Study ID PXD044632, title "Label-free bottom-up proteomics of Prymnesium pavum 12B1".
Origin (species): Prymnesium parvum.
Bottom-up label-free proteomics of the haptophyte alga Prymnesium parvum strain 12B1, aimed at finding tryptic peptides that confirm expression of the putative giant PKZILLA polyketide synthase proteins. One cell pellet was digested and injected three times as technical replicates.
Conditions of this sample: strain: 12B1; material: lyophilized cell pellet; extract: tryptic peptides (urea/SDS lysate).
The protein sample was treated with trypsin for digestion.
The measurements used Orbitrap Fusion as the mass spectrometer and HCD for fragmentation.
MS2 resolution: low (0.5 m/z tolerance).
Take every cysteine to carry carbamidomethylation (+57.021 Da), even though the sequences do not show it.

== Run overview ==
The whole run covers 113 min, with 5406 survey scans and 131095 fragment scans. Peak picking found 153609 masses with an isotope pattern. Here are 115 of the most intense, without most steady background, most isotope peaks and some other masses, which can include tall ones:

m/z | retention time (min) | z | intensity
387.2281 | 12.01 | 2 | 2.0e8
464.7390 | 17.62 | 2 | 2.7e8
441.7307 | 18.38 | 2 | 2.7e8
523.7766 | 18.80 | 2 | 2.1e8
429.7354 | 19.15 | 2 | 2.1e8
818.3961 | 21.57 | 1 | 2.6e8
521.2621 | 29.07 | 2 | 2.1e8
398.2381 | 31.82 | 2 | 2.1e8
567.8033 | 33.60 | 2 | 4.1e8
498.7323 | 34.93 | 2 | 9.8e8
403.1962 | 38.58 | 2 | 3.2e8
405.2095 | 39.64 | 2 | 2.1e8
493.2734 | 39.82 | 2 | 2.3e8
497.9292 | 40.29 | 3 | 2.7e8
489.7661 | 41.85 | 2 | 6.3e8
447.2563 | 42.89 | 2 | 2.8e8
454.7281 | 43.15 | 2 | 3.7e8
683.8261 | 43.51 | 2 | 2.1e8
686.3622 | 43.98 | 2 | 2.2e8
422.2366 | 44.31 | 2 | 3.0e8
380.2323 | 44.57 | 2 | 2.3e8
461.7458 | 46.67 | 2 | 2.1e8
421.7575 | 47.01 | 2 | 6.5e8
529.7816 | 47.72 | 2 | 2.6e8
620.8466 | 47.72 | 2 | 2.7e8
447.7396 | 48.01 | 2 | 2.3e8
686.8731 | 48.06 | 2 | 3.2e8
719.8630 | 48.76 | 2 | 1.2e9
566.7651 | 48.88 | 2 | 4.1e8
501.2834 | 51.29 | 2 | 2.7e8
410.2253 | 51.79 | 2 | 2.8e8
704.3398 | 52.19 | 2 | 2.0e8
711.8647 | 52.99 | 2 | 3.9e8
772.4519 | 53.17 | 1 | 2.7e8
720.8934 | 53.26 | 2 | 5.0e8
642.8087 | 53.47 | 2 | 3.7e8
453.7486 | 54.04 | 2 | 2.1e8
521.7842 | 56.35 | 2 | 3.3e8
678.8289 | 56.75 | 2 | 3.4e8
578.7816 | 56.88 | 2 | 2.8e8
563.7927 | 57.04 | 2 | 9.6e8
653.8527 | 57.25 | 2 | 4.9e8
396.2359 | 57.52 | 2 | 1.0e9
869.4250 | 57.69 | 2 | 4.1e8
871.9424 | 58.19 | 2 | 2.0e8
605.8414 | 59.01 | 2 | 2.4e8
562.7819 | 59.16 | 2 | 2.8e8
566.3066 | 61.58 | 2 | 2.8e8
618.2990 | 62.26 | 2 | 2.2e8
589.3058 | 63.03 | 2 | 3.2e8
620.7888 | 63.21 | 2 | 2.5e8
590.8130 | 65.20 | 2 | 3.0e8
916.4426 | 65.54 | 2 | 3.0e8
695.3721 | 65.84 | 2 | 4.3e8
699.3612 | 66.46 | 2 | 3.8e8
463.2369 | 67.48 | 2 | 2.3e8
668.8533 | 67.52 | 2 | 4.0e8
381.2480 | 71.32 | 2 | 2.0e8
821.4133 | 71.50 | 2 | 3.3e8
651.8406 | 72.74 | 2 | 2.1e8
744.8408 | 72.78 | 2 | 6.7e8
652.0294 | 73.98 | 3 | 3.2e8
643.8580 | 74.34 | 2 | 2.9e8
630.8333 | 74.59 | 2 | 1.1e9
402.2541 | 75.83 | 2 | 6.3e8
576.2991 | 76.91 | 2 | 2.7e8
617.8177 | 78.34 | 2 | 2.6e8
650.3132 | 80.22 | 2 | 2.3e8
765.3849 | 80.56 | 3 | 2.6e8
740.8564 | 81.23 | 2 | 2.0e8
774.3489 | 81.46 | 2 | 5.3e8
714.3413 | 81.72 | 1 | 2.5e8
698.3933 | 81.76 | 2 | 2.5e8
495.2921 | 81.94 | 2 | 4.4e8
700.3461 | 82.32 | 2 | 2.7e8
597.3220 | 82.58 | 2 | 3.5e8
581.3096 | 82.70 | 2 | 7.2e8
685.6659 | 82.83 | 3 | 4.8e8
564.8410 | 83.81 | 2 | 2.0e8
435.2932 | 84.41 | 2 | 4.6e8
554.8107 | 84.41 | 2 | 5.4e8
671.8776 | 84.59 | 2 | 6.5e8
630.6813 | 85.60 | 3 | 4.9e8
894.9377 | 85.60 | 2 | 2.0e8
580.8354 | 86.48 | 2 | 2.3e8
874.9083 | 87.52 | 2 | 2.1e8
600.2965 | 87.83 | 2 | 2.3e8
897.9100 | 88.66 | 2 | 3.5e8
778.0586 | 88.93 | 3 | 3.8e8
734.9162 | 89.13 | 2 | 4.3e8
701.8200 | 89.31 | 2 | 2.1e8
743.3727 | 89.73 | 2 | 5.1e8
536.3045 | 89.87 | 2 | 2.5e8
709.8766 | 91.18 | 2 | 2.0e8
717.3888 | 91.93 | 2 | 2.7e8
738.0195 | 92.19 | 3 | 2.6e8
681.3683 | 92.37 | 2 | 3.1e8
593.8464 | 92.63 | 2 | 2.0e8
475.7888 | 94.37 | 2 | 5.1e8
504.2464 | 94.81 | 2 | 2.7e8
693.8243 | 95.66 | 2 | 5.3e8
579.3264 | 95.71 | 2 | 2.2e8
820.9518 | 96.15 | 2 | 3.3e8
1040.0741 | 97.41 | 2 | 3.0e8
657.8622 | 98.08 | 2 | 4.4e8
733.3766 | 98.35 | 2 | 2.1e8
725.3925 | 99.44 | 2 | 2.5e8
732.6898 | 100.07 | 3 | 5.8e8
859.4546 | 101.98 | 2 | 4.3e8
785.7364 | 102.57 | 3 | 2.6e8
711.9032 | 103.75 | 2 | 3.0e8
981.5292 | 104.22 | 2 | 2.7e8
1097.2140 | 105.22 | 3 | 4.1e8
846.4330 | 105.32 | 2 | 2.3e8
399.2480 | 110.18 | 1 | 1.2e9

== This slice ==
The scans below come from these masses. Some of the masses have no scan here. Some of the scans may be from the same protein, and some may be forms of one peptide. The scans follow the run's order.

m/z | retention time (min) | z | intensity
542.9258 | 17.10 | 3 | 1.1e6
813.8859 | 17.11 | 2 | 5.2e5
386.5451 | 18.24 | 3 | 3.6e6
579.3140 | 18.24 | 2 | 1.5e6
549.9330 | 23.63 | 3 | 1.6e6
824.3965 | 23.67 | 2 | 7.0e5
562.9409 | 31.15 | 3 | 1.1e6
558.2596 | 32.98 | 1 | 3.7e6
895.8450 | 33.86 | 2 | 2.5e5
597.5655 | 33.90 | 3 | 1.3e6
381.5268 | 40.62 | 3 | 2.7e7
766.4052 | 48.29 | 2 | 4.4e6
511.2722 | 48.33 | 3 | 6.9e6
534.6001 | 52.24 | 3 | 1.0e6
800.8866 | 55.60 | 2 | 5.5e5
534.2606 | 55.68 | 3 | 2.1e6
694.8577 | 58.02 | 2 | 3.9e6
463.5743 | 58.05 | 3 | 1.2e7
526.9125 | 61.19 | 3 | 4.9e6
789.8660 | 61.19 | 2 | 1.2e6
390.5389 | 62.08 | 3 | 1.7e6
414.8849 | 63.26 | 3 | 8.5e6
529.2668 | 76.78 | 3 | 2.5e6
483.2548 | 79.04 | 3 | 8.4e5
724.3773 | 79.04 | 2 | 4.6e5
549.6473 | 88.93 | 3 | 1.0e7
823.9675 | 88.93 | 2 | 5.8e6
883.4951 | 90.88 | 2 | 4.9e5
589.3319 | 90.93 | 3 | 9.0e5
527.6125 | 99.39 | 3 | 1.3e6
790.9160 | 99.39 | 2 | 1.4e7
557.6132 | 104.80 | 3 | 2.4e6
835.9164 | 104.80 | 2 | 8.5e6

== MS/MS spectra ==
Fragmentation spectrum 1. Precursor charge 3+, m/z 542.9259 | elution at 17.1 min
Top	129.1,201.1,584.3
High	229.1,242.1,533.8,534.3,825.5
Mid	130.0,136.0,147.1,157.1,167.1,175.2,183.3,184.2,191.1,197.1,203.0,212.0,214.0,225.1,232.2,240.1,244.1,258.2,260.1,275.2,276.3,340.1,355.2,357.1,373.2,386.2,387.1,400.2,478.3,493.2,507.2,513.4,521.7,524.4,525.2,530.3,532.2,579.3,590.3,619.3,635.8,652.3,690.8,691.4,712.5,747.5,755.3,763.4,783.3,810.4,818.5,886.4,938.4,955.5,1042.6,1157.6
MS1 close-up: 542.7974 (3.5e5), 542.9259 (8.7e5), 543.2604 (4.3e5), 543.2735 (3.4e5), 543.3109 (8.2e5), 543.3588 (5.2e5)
First choice: VEQLDSHAQSQQEK [99%]
Source protein: Uncharacterized protein (AB1Y20_022113, A0AB34JIE5)
Peak assignments:
* 147.1 = y1
* 532.2 = y4
* 619.3 = y5
* 747.5 = y6
* 818.5 = y7
* 955.5 = y8
* 478.3 = y8^2
* 1042.6 = y9
* 521.7 = y9^2
* 1157.6 = y10
* 579.3 = y10^2
* 635.8 = y11^2
* 229.1 = b2
* 357.1 = b3
* 129.1 = y1-H2O
* 258.2 = y2-H2O
* 386.2 = y3-H2O
* 938.4 = y8-NH3
* 690.8 = y12-H2O^2
* 755.3 = y13-H2O^2
* 340.1 = b3-NH3
* 201.1 = a2

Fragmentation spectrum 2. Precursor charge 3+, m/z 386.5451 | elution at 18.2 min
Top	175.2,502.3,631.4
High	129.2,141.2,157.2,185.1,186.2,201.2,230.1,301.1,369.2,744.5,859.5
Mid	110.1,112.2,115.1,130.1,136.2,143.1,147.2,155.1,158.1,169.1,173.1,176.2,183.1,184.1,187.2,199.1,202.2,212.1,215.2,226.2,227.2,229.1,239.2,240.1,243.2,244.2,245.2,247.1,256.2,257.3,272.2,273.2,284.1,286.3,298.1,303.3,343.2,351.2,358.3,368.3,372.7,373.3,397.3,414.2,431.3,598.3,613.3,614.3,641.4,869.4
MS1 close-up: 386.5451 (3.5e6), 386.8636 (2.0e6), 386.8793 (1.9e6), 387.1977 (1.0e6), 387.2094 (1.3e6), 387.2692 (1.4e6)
First choice: IANDIEAQKR [99%]
Source protein: Uncharacterized protein (AB1Y20_013463, A0AB34IIB7)
Peak assignments:
* 175.2 = y1
* 303.3 = y2
* 431.3 = y3
* 502.3 = y4
* 631.4 = y5
* 744.5 = y6
* 372.7 = y6^2
* 859.5 = y7
* 185.1 = b2
* 414.2 = b4
* 157.2 = a2 or y1-H2O

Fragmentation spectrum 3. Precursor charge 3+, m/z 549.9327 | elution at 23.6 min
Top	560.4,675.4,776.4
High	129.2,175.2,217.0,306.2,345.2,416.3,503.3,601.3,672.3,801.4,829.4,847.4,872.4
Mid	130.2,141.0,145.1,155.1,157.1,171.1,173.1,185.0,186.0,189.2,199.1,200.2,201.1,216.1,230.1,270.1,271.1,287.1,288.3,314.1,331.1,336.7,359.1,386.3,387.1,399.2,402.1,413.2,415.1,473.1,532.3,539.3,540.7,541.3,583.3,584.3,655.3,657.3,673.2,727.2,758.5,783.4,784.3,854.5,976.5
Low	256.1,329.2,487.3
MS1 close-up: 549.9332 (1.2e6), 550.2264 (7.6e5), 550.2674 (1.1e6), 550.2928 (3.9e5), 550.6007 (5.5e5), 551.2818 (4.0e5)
First choice: KAADTNAEATDGSAGLR [99%]
Source protein: Chlorophyll synthase (AB1Y20_020379, A0AB34JWY6)
Peak assignments:
* 175.2 = y1
* 288.3 = y2
* 345.2 = y3
* 173.1 = y3^2
* 416.3 = y4
* 503.3 = y5
* 560.4 = y6
* 675.4 = y7
* 776.4 = y8
* 847.4 = y9
* 976.5 = y10
* 200.2 = b2
* 271.1 = b3
* 386.3 = b4
* 601.3 = b6
* 672.3 = b7
* 336.7 = b7^2
* 801.4 = b8
* 872.4 = b9
* 157.1 = y1-H2O
* 270.1 = y2-H2O
* 657.3 = y7-H2O
* 583.3 = b6-H2O
* 584.3 = b6-NH3
* 655.3 = b7-NH3
* 783.4 = b8-H2O
* 854.5 = b9-H2O
* 673.2 = b7+i

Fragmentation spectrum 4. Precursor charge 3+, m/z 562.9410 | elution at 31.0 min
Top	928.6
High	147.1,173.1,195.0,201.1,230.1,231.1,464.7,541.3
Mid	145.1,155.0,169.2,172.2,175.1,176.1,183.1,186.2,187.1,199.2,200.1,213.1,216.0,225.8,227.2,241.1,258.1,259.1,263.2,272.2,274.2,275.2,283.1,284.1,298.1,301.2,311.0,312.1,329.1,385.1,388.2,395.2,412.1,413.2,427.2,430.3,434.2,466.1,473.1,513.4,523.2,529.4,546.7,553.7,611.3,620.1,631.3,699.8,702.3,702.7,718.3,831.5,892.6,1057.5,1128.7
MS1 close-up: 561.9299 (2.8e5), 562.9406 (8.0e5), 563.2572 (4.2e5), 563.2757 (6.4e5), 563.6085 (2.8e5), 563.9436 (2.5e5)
First choice: EEATQAEPEANELKK [99%]
Source protein: Uncharacterized protein (AB1Y20_014766, A0AB34IEA7)
Peak assignments:
* 147.1 = y1
* 388.2 = y3
* 702.3 = y6
* 831.5 = y7
* 928.6 = y8
* 464.7 = y8^2
* 1057.5 = y9
* 529.4 = y9^2
* 1128.7 = y10
* 259.1 = b2
* 241.1 = b2-H2O
* 312.1 = b3-H2O
* 541.3 = b5-H2O
* 231.1 = a2

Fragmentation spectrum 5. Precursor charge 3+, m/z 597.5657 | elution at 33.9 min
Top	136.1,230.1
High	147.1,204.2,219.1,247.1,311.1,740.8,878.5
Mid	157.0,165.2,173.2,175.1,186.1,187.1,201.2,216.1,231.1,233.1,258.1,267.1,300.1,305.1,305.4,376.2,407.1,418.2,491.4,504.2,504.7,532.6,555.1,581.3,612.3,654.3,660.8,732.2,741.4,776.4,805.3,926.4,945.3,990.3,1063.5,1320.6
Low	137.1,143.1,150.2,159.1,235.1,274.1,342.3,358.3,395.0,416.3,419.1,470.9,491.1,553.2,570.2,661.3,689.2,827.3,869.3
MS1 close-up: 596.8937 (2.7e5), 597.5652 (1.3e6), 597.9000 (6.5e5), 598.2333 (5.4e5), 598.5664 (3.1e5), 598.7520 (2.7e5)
First choice: YM[+15.9949]CPCHGSQYDATGK [99%]
Source protein: plastoquinol--plastocyanin reductase (AB1Y20_010251, A0AB34K3G1)
Peak assignments:
* 147.1 = y1
* 204.2 = y2
* 305.1 = y3
* 376.2 = y4
* 491.1 = y5
* 654.3 = y6
* 869.3 = y8
* 926.4 = y9
* 1063.5 = y10
* 612.3 = y11^2
* 1320.6 = y12
* 660.8 = y12^2
* 740.8 = y13^2
* 311.1 = b2
* 186.1 = y2-H2O
* 358.3 = y4-H2O
* 805.3 = y14-H2O^2
* 136.1 = Y immonium

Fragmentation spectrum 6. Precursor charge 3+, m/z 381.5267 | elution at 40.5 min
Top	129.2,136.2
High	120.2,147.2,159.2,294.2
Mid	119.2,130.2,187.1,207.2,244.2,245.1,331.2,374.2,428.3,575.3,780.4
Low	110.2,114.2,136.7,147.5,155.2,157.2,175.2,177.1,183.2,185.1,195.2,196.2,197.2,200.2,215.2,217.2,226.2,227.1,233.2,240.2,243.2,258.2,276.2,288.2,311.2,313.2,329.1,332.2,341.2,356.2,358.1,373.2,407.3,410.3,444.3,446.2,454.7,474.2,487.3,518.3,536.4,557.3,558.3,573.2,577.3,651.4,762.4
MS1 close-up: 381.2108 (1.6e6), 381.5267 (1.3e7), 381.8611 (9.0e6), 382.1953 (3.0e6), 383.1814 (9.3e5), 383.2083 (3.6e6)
First choice: YAKEDEIFK [50%] / YAKEDELFK [50%]
Source protein: Heat shock protein 70 (AB1Y20_016190, A0AB34IEN1)
Peak assignments for the leading candidate:
* 147.2 = y1
* 294.2 = y2
* 407.3 = y3
* 536.4 = y4
* 651.4 = y5
* 780.4 = y6
* 129.2 = y1-H2O
* 276.2 = y2-H2O
* 217.2 = b2-H2O
* 207.2 = a2
* 120.2 = F immonium
* 136.2 = Y immonium

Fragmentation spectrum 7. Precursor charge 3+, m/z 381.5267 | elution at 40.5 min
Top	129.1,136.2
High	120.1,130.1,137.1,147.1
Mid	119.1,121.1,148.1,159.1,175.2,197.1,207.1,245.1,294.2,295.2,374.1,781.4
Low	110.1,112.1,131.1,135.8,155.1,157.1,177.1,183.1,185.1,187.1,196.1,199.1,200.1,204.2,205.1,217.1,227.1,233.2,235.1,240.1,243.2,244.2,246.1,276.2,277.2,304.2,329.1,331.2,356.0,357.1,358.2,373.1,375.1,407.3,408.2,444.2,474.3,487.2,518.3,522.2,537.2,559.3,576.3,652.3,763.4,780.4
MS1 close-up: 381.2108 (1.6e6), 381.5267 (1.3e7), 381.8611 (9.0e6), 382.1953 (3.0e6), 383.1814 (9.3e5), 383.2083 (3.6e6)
First choice: YAKEDEIFK [50%] / YAKEDELFK [50%]
Source protein: Heat shock protein 70 (AB1Y20_016190, A0AB34IEN1)
Peak assignments for the leading candidate:
* 147.1 = y1
* 294.2 = y2
* 407.3 = y3
* 780.4 = y6
* 235.1 = b2
* 129.1 = y1-H2O
* 207.1 = a2
* 120.1 = F immonium
* 136.2 = Y immonium

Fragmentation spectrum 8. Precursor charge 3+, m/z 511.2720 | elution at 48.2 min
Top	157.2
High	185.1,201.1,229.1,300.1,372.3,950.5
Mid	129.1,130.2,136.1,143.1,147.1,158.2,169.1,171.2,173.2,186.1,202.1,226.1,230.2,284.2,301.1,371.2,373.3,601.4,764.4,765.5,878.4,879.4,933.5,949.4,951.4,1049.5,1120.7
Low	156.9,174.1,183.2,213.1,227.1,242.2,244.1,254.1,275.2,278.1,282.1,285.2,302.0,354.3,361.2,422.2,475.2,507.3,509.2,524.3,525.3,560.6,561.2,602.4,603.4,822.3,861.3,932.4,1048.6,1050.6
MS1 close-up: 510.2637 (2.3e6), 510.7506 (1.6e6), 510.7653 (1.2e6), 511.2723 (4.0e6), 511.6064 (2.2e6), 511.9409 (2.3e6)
First choice: AIVEAVANYNDPKK [99%]
Source protein: pyridoxal 5'-phosphate synthase (glutamine hydrolyzing) (AB1Y20_006177, A0AB34J3T8)
Peak assignments:
* 147.1 = y1
* 275.2 = y2
* 372.3 = y3
* 601.4 = y5
* 764.4 = y6
* 878.4 = y7
* 949.4 = y8
* 475.2 = y8^2
* 1048.6 = y9
* 185.1 = b2
* 284.2 = b3
* 129.1 = y1-H2O
* 354.3 = y3-H2O
* 932.4 = y8-NH3
* 157.2 = a2
* 136.1 = Y immonium
* 602.4 = y5+i

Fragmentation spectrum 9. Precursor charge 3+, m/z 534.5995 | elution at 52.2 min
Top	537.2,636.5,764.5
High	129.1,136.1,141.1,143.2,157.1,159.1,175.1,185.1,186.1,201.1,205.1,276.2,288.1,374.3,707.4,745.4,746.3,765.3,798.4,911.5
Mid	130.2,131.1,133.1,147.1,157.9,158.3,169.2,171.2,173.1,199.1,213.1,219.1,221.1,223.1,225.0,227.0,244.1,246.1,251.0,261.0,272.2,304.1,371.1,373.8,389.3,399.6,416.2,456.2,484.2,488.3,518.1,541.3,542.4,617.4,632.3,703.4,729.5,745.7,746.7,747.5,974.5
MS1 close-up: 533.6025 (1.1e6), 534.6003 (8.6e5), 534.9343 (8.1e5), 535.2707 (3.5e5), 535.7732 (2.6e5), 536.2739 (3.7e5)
First choice: unidentified

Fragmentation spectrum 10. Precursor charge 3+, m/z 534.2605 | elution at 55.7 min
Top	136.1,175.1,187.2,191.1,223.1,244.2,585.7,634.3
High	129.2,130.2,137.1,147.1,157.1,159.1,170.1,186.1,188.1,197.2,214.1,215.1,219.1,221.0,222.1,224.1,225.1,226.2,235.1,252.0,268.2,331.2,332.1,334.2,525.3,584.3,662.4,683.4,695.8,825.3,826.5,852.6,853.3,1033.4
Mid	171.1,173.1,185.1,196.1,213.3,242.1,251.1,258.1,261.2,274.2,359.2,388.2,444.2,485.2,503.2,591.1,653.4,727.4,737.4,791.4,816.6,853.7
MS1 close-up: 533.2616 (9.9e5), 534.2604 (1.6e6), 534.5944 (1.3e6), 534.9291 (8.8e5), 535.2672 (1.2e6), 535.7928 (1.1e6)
First choice: FADPHNQEAFISPK [99%]
Source protein: leucine--tRNA ligase (AB1Y20_018897, A0AB34JT32)
Peak assignments:
* 147.1 = y1
* 244.2 = y2
* 331.2 = y3
* 444.2 = y4
* 662.4 = y6
* 791.4 = y7
* 1033.4 = y9
* 585.7 = y10^2
* 634.3 = y11^2
* 727.4 = y13^2
* 219.1 = b2
* 334.2 = b3
* 129.2 = y1-H2O
* 226.2 = y2-H2O
* 191.1 = a2

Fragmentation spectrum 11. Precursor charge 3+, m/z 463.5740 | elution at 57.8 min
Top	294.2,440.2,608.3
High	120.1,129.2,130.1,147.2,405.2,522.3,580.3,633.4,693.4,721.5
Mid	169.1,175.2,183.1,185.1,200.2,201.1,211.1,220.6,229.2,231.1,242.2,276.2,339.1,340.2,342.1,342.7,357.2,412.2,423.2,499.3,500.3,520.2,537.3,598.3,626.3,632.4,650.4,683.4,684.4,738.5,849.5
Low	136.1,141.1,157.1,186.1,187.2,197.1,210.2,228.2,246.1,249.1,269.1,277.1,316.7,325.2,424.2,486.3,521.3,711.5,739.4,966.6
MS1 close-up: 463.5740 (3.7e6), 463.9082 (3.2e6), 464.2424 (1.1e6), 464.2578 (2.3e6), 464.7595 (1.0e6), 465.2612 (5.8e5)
First choice: EGDRPAIQVEFK [99%]
Source protein: Heat shock protein 70 (AB1Y20_016190, A0AB34IEN1)
Peak assignments:
* 147.2 = y1
* 294.2 = y2
* 423.2 = y3
* 522.3 = y4
* 650.4 = y5
* 626.3 = b6
* 966.6 = b9
* 129.2 = y1-H2O
* 276.2 = y2-H2O
* 405.2 = y3-H2O
* 632.4 = y5-H2O
* 633.4 = y5-NH3
* 169.1 = b2-H2O
* 440.2 = b4-H2O
* 220.6 = b4-H2O^2
* 537.3 = b5-H2O
* 608.3 = b6-H2O
* 721.5 = b7-H2O
* 849.5 = b8-H2O
* 120.1 = F immonium
* 424.2 = y3+i

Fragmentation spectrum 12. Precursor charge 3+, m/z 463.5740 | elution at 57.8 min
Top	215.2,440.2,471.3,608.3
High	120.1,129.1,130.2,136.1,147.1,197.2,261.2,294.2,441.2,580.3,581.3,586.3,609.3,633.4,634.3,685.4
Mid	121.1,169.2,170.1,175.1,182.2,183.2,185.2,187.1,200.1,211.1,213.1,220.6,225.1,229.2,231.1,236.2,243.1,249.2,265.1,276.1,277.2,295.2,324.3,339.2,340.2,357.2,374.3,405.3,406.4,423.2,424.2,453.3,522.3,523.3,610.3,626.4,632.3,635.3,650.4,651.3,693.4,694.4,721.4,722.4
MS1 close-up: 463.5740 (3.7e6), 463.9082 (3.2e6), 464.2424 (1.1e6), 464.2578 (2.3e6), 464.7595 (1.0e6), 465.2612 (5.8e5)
Same precursor as scan 11 and at about the same time. Recurring here: that scan's b6, y1, y2, y3, y4 and y5.
First choice: EGDRPAIQVEFK [99%]
Source protein: Heat shock protein 70 (AB1Y20_016190, A0AB34IEN1)
Peak assignments:
* 147.1 = y1
* 294.2 = y2
* 423.2 = y3
* 522.3 = y4
* 650.4 = y5
* 187.1 = b2
* 626.4 = b6
* 129.1 = y1-H2O
* 276.1 = y2-H2O
* 277.2 = y2-NH3
* 405.3 = y3-H2O
* 632.3 = y5-H2O
* 633.4 = y5-NH3
* 169.2 = b2-H2O
* 440.2 = b4-H2O
* 721.4 = b7-H2O
* 120.1 = F immonium
* 406.4 = y3-H2O+i

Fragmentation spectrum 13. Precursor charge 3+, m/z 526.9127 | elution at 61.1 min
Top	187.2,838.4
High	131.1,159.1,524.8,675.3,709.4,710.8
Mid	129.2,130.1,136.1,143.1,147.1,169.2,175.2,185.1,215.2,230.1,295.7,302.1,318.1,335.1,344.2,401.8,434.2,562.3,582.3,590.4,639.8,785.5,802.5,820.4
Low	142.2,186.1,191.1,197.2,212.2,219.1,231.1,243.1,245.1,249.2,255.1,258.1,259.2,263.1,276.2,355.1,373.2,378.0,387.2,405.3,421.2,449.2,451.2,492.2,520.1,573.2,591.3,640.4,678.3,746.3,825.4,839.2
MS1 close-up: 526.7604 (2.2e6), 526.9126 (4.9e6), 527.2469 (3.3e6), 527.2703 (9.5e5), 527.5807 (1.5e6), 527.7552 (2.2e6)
First choice: SAAADDFVPDMQRR [99%]
Source protein: plastoquinol--plastocyanin reductase (AB1Y20_010251, A0AB34K3G1)
Peak assignments:
* 175.2 = y1
* 590.4 = y4
* 802.5 = y6
* 401.8 = y6^2
* 524.8 = y8^2
* 582.3 = y9^2
* 639.8 = y10^2
* 675.3 = y11^2
* 710.8 = y12^2
* 159.1 = b2
* 230.1 = b3
* 678.3 = b7
* 785.5 = y6-NH3
* 131.1 = a2
* 591.3 = y4+i

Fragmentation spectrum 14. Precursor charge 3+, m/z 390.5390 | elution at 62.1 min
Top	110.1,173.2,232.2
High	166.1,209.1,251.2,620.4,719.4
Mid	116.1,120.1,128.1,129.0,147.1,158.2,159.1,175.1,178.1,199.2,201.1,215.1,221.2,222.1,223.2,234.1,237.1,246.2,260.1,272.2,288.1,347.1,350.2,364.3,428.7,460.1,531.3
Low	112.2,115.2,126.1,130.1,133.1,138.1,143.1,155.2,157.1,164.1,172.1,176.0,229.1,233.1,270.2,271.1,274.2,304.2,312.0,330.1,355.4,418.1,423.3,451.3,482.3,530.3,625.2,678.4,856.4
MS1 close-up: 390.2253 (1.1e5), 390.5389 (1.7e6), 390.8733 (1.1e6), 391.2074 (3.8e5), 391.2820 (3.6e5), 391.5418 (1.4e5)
First choice: SLIHVCLDGR [99%]
Source protein: phosphoglycerate mutase (2,3-diphosphoglycerate-independent) (AB1Y20_001712, A0AB34KCV0)
Peak assignments:
* 175.1 = y1
* 232.2 = y2
* 347.1 = y3
* 620.4 = y5
* 719.4 = y6
* 856.4 = y7
* 428.7 = y7^2
* 201.1 = b2
* 451.3 = b4
* 157.1 = y1-H2O
* 215.1 = y2-NH3
* 173.2 = a2
* 110.1 = H immonium

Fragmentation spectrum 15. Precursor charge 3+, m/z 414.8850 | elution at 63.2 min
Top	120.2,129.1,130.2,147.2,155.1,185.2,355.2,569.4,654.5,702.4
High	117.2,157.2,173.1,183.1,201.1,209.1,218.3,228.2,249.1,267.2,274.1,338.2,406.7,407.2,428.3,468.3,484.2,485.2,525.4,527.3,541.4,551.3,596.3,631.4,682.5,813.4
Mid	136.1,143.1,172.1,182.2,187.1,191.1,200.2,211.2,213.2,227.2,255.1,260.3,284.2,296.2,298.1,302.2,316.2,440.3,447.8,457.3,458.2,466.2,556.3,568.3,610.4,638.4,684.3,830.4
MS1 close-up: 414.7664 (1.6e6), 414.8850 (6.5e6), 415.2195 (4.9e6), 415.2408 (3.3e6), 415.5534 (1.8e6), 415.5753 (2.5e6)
First choice: EALVQAFEHAK [99%]
Source protein: phosphoglycerate mutase (2,3-diphosphoglycerate-independent) (AB1Y20_001712, A0AB34KCV0)
Peak assignments:
* 147.2 = y1
* 218.3 = y2
* 355.2 = y3
* 484.2 = y4
* 631.4 = y5
* 316.2 = y5^2
* 702.4 = y6
* 830.4 = y7
* 201.1 = b2
* 541.4 = b5
* 129.1 = y1-H2O
* 200.2 = y2-H2O
* 338.2 = y3-NH3
* 466.2 = y4-H2O
* 183.1 = b2-H2O
* 296.2 = b3-H2O
* 173.1 = a2
* 120.2 = F immonium

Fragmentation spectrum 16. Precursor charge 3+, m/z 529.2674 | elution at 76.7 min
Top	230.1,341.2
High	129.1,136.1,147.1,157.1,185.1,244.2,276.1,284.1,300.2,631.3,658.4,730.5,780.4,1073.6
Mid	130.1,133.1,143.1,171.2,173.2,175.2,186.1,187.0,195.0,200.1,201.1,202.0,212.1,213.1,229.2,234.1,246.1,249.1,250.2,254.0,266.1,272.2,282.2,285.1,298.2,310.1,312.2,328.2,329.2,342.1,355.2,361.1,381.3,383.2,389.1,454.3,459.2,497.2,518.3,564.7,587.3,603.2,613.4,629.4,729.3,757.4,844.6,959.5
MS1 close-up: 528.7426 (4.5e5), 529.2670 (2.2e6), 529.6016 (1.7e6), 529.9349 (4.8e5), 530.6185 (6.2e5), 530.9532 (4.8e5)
First choice: DNVAINDNVLHFSK [99%]
Source protein: GDP-L-fucose synthase (AB1Y20_007333, A0AB34IXA7)
Peak assignments:
* 147.1 = y1
* 234.1 = y2
* 381.3 = y3
* 518.3 = y4
* 631.3 = y5
* 730.5 = y6
* 844.6 = y7
* 959.5 = y8
* 1073.6 = y9
* 629.4 = y11^2
* 230.1 = b2
* 329.2 = b3
* 603.2 = b11^2
* 129.1 = y1-H2O
* 613.4 = y5-H2O
* 212.1 = b2-H2O
* 213.1 = b2-NH3
* 312.2 = b3-NH3
* 383.2 = b4-NH3

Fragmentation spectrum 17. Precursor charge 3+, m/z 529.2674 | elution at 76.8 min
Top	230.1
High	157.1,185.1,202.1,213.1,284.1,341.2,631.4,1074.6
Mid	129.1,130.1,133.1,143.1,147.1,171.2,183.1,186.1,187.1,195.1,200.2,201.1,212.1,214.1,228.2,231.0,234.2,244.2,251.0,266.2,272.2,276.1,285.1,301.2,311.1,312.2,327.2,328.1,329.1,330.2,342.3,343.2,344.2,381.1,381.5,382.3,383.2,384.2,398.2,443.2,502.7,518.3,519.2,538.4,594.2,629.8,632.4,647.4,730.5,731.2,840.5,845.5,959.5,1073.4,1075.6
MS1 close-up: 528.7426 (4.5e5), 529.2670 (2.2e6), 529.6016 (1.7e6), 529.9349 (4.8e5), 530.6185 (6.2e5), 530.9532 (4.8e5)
The same precursor as scan 16 and at about the same time. The peaks in common include that scan's y1, y2, y3, y4, y5, y6, y8 and y9.
First choice: DNVAINDNVLHFSK [99%]
Source protein: GDP-L-fucose synthase (AB1Y20_007333, A0AB34IXA7)
Peak assignments:
* 147.1 = y1
* 234.2 = y2
* 381.1 = y3
* 518.3 = y4
* 631.4 = y5
* 730.5 = y6
* 959.5 = y8
* 1073.4 = y9
* 230.1 = b2
* 329.1 = b3
* 129.1 = y1-H2O
* 212.1 = b2-H2O
* 213.1 = b2-NH3
* 311.1 = b3-H2O
* 383.2 = b4-NH3
* 202.1 = a2
* 301.2 = a3
* 594.2 = y10^2 or b11-H2O^2

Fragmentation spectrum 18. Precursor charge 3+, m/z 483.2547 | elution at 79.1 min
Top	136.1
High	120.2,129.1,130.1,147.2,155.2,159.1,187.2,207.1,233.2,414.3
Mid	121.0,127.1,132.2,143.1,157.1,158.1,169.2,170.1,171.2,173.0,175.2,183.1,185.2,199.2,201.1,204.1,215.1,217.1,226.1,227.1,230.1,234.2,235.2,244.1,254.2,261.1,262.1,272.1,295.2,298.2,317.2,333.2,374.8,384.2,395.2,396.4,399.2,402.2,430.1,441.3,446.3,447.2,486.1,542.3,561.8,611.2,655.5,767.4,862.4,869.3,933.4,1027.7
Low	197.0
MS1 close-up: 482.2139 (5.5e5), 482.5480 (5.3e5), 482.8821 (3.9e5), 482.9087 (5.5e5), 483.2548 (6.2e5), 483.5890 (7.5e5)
First choice: YAWGADELKPLGK [99%]
Source protein: alpha-1,2-Mannosidase (AB1Y20_010206, A0AB34K6S1)
Peak assignments:
* 147.2 = y1
* 204.1 = y2
* 317.2 = y3
* 414.3 = y4
* 542.3 = y5
* 655.5 = y6
* 1027.7 = y10
* 235.2 = b2
* 129.1 = y1-H2O
* 187.2 = y2-NH3
* 396.4 = y4-H2O
* 441.3 = y8-H2O^2
* 217.1 = b2-H2O
* 207.1 = a2
* 136.1 = Y immonium
* 159.1 = W immonium

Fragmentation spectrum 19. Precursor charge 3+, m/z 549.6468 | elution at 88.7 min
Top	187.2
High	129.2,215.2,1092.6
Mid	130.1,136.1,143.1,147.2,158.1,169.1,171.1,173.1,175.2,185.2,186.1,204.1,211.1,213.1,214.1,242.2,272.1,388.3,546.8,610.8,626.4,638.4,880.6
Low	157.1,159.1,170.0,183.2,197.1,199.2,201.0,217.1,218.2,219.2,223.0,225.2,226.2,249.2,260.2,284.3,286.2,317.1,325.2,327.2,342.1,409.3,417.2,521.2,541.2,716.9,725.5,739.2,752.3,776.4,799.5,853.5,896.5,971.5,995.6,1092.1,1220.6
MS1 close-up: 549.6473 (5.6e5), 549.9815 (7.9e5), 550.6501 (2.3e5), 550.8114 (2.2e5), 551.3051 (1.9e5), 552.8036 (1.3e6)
First choice: TLVLKPDELSYALGK [99%]
Source protein: K Homology domain-containing protein (AB1Y20_008701, A0AB34IT52)
Peak assignments:
* 147.2 = y1
* 204.1 = y2
* 388.3 = y4
* 638.4 = y6
* 880.6 = y8
* 995.6 = y9
* 1092.6 = y10
* 546.8 = y10^2
* 1220.6 = y11
* 610.8 = y11^2
* 716.9 = y13^2
* 215.2 = b2
* 896.5 = b8
* 129.2 = y1-H2O
* 197.1 = b2-H2O
* 409.3 = b4-H2O
* 187.2 = a2
* 286.2 = a3
* 136.1 = Y immonium

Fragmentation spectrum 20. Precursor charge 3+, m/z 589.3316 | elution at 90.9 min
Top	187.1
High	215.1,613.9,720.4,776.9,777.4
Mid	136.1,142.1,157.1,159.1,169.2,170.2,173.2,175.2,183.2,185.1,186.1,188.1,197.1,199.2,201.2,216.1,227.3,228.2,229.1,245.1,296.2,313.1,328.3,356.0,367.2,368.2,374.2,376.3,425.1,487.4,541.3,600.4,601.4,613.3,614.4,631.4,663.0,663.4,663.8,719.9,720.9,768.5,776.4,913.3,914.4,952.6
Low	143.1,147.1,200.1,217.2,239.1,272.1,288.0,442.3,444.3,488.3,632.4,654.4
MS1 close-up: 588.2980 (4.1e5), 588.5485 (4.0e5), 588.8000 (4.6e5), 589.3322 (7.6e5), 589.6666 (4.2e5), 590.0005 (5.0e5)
First choice: DVLNVGVRPTDLIGAAR [99%]
Source protein: Lycopene beta-cyclase (AB1Y20_013262, A0AB34IKQ5)
Peak assignments:
* 175.2 = y1
* 159.1 = y3^2
* 374.2 = y4
* 487.4 = y5
* 600.4 = y6
* 613.3 = y12^2
* 663.0 = y13^2
* 720.4 = y14^2
* 776.9 = y15^2
* 215.1 = b2
* 541.3 = b5
* 157.1 = y1-H2O
* 228.2 = y2-H2O
* 197.1 = b2-H2O
* 187.1 = a2

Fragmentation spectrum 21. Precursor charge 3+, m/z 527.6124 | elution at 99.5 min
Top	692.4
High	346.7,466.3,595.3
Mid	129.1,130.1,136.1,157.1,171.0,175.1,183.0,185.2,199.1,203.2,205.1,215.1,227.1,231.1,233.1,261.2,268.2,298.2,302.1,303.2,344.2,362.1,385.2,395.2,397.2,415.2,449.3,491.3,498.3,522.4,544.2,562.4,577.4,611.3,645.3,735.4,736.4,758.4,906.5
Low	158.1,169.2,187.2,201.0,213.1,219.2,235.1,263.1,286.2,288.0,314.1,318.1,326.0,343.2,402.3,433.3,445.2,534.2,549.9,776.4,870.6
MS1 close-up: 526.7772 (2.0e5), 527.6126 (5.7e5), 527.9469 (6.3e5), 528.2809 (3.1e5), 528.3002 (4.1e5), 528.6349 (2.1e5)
First choice: FITEALTLPEAYGR [99%]
Source protein: NmrA-like domain-containing protein (AB1Y20_003022, A0AB34JDD6)
Peak assignments:
* 175.1 = y1
* 395.2 = y3
* 466.3 = y4
* 595.3 = y5
* 298.2 = y5^2
* 692.4 = y6
* 346.7 = y6^2
* 906.5 = y8
* 261.2 = b2
* 491.3 = b4
* 562.4 = b5
* 776.4 = b7
* 215.1 = y2-NH3
* 449.3 = y4-NH3
* 577.4 = y5-H2O
* 344.2 = b3-H2O
* 233.1 = a2
* 136.1 = Y immonium

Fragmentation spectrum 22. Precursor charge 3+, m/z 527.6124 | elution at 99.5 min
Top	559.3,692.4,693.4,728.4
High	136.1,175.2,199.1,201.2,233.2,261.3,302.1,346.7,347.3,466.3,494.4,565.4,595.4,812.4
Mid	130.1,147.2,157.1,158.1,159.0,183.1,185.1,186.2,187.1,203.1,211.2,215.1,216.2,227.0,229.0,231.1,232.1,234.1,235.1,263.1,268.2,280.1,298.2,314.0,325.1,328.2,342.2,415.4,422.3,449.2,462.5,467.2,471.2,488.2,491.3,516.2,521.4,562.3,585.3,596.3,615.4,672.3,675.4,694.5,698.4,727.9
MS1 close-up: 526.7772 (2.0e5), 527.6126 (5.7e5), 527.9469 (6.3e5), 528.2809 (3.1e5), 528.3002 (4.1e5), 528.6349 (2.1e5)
The same precursor as scan 21 and at about the same time. The peaks in common include scan 21's b2, b4, b5, y1, y4, y5 and y6.
First choice: FITEALTLPEAYGR [99%]
Source protein: NmrA-like domain-containing protein (AB1Y20_003022, A0AB34JDD6)
Peak assignments:
* 175.2 = y1
* 232.1 = y2
* 466.3 = y4
* 595.4 = y5
* 692.4 = y6
* 261.3 = b2
* 491.3 = b4
* 562.3 = b5
* 157.1 = y1-H2O
* 449.2 = y4-NH3
* 233.2 = a2
* 136.1 = Y immonium
* 467.2 = y4+i
* 596.3 = y5+i

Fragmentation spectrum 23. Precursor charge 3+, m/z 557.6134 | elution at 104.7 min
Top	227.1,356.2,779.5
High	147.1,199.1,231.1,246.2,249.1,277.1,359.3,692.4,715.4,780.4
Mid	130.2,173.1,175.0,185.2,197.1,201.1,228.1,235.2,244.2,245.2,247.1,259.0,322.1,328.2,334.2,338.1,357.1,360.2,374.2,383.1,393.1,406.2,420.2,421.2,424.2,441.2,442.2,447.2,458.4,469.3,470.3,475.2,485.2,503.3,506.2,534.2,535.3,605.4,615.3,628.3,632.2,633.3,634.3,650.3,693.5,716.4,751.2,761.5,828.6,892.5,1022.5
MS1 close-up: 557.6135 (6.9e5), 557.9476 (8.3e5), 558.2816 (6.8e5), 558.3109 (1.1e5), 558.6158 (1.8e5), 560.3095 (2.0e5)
First choice: EFFPEEISSM[+15.9949]VLVK [99%]
Source protein: Heat shock protein 70 (AB1Y20_016190, A0AB34IEN1)
Peak assignments:
* 147.1 = y1
* 246.2 = y2
* 359.3 = y3
* 458.4 = y4
* 605.4 = y5
* 692.4 = y6
* 779.5 = y7
* 277.1 = b2
* 424.2 = b3
* 650.3 = b5
* 534.2 = b9^2
* 615.3 = y11-H2O^2
* 406.2 = b3-H2O
* 503.3 = b4-H2O
* 632.2 = b5-H2O
* 249.1 = a2
* 130.2 = y1-NH3 or b2-H2O^2
* 892.5 = y8 or b7
* 633.3 = b5-H2O+i
* 693.5 = y6+i
* 780.4 = y7+i

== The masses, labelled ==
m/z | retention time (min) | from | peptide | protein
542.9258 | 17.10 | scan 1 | VEQLDSHAQSQQEK | Uncharacterized protein (A0AB34JIE5)
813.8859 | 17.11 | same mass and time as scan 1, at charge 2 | VEQLDSHAQSQQEK | Uncharacterized protein (A0AB34JIE5)
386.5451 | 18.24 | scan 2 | IANDIEAQKR | Uncharacterized protein (A0AB34IIB7)
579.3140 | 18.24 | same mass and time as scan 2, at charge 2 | IANDIEAQKR | Uncharacterized protein (A0AB34IIB7)
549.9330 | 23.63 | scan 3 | KAADTNAEATDGSAGLR | Chlorophyll synthase (A0AB34JWY6)
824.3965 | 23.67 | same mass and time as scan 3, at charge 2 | KAADTNAEATDGSAGLR | Chlorophyll synthase (A0AB34JWY6)
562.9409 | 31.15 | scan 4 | EEATQAEPEANELKK | Uncharacterized protein (A0AB34IEA7)
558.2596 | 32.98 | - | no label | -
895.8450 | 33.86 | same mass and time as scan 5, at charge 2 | YM[+15.9949]CPCHGSQYDATGK | plastoquinol--plastocyanin reductase (A0AB34K3G1)
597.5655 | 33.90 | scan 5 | YM[+15.9949]CPCHGSQYDATGK | plastoquinol--plastocyanin reductase (A0AB34K3G1)
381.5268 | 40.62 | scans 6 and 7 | YAKEDEIFK (I or L uncertain) | Heat shock protein 70 (A0AB34IEN1)
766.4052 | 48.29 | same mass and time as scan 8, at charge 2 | AIVEAVANYNDPKK | pyridoxal 5'-phosphate synthase (glutamine hydrolyzing) (A0AB34J3T8)
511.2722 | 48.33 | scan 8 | AIVEAVANYNDPKK | pyridoxal 5'-phosphate synthase (glutamine hydrolyzing) (A0AB34J3T8)
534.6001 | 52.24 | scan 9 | no label | -
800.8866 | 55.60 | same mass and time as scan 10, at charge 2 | FADPHNQEAFISPK | leucine--tRNA ligase (A0AB34JT32)
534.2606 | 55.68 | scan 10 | FADPHNQEAFISPK | leucine--tRNA ligase (A0AB34JT32)
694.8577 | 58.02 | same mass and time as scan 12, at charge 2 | EGDRPAIQVEFK | Heat shock protein 70 (A0AB34IEN1)
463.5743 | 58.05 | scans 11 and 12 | EGDRPAIQVEFK | Heat shock protein 70 (A0AB34IEN1)
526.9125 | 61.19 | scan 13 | SAAADDFVPDMQRR | plastoquinol--plastocyanin reductase (A0AB34K3G1)
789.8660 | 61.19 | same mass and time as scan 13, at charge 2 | SAAADDFVPDMQRR | plastoquinol--plastocyanin reductase (A0AB34K3G1)
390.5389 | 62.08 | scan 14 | SLIHVCLDGR | phosphoglycerate mutase (2,3-diphosphoglycerate-independent) (A0AB34KCV0)
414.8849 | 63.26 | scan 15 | EALVQAFEHAK | phosphoglycerate mutase (2,3-diphosphoglycerate-independent) (A0AB34KCV0)
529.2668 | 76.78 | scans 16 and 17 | DNVAINDNVLHFSK | GDP-L-fucose synthase (A0AB34IXA7)
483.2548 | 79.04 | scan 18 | YAWGADELKPLGK | alpha-1,2-Mannosidase (A0AB34K6S1)
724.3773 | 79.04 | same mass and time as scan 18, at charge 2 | YAWGADELKPLGK | alpha-1,2-Mannosidase (A0AB34K6S1)
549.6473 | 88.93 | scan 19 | TLVLKPDELSYALGK | K Homology domain-containing protein (A0AB34IT52)
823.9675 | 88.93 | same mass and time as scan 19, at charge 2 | TLVLKPDELSYALGK | K Homology domain-containing protein (A0AB34IT52)
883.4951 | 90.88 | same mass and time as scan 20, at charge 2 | DVLNVGVRPTDLIGAAR | Lycopene beta-cyclase (A0AB34IKQ5)
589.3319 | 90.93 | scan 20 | DVLNVGVRPTDLIGAAR | Lycopene beta-cyclase (A0AB34IKQ5)
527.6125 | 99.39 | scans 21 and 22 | FITEALTLPEAYGR | NmrA-like domain-containing protein (A0AB34JDD6)
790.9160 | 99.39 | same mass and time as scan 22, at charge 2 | FITEALTLPEAYGR | NmrA-like domain-containing protein (A0AB34JDD6)
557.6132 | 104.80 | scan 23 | EFFPEEISSM[+15.9949]VLVK | Heat shock protein 70 (A0AB34IEN1)
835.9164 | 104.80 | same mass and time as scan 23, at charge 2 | EFFPEEISSM[+15.9949]VLVK | Heat shock protein 70 (A0AB34IEN1)

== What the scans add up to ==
- Scans 5 and 13: 2 peptides of plastoquinol--plastocyanin reductase (AB1Y20_010251, A0AB34K3G1). These scans cover residues 39-52 and 160-174 of its 215 residues.
- Scans 6, 7, 11, 12 and 23: 3 peptides of Heat shock protein 70 (AB1Y20_016190, A0AB34IEN1). These scans cover residues 103-114, 119-132 and 531-539 of its 654 residues.
- Scans 14 and 15: 2 peptides of phosphoglycerate mutase (2,3-diphosphoglycerate-independent) (AB1Y20_001712, A0AB34KCV0). These scans cover residues 95-105 and 144-153 of its 509 residues.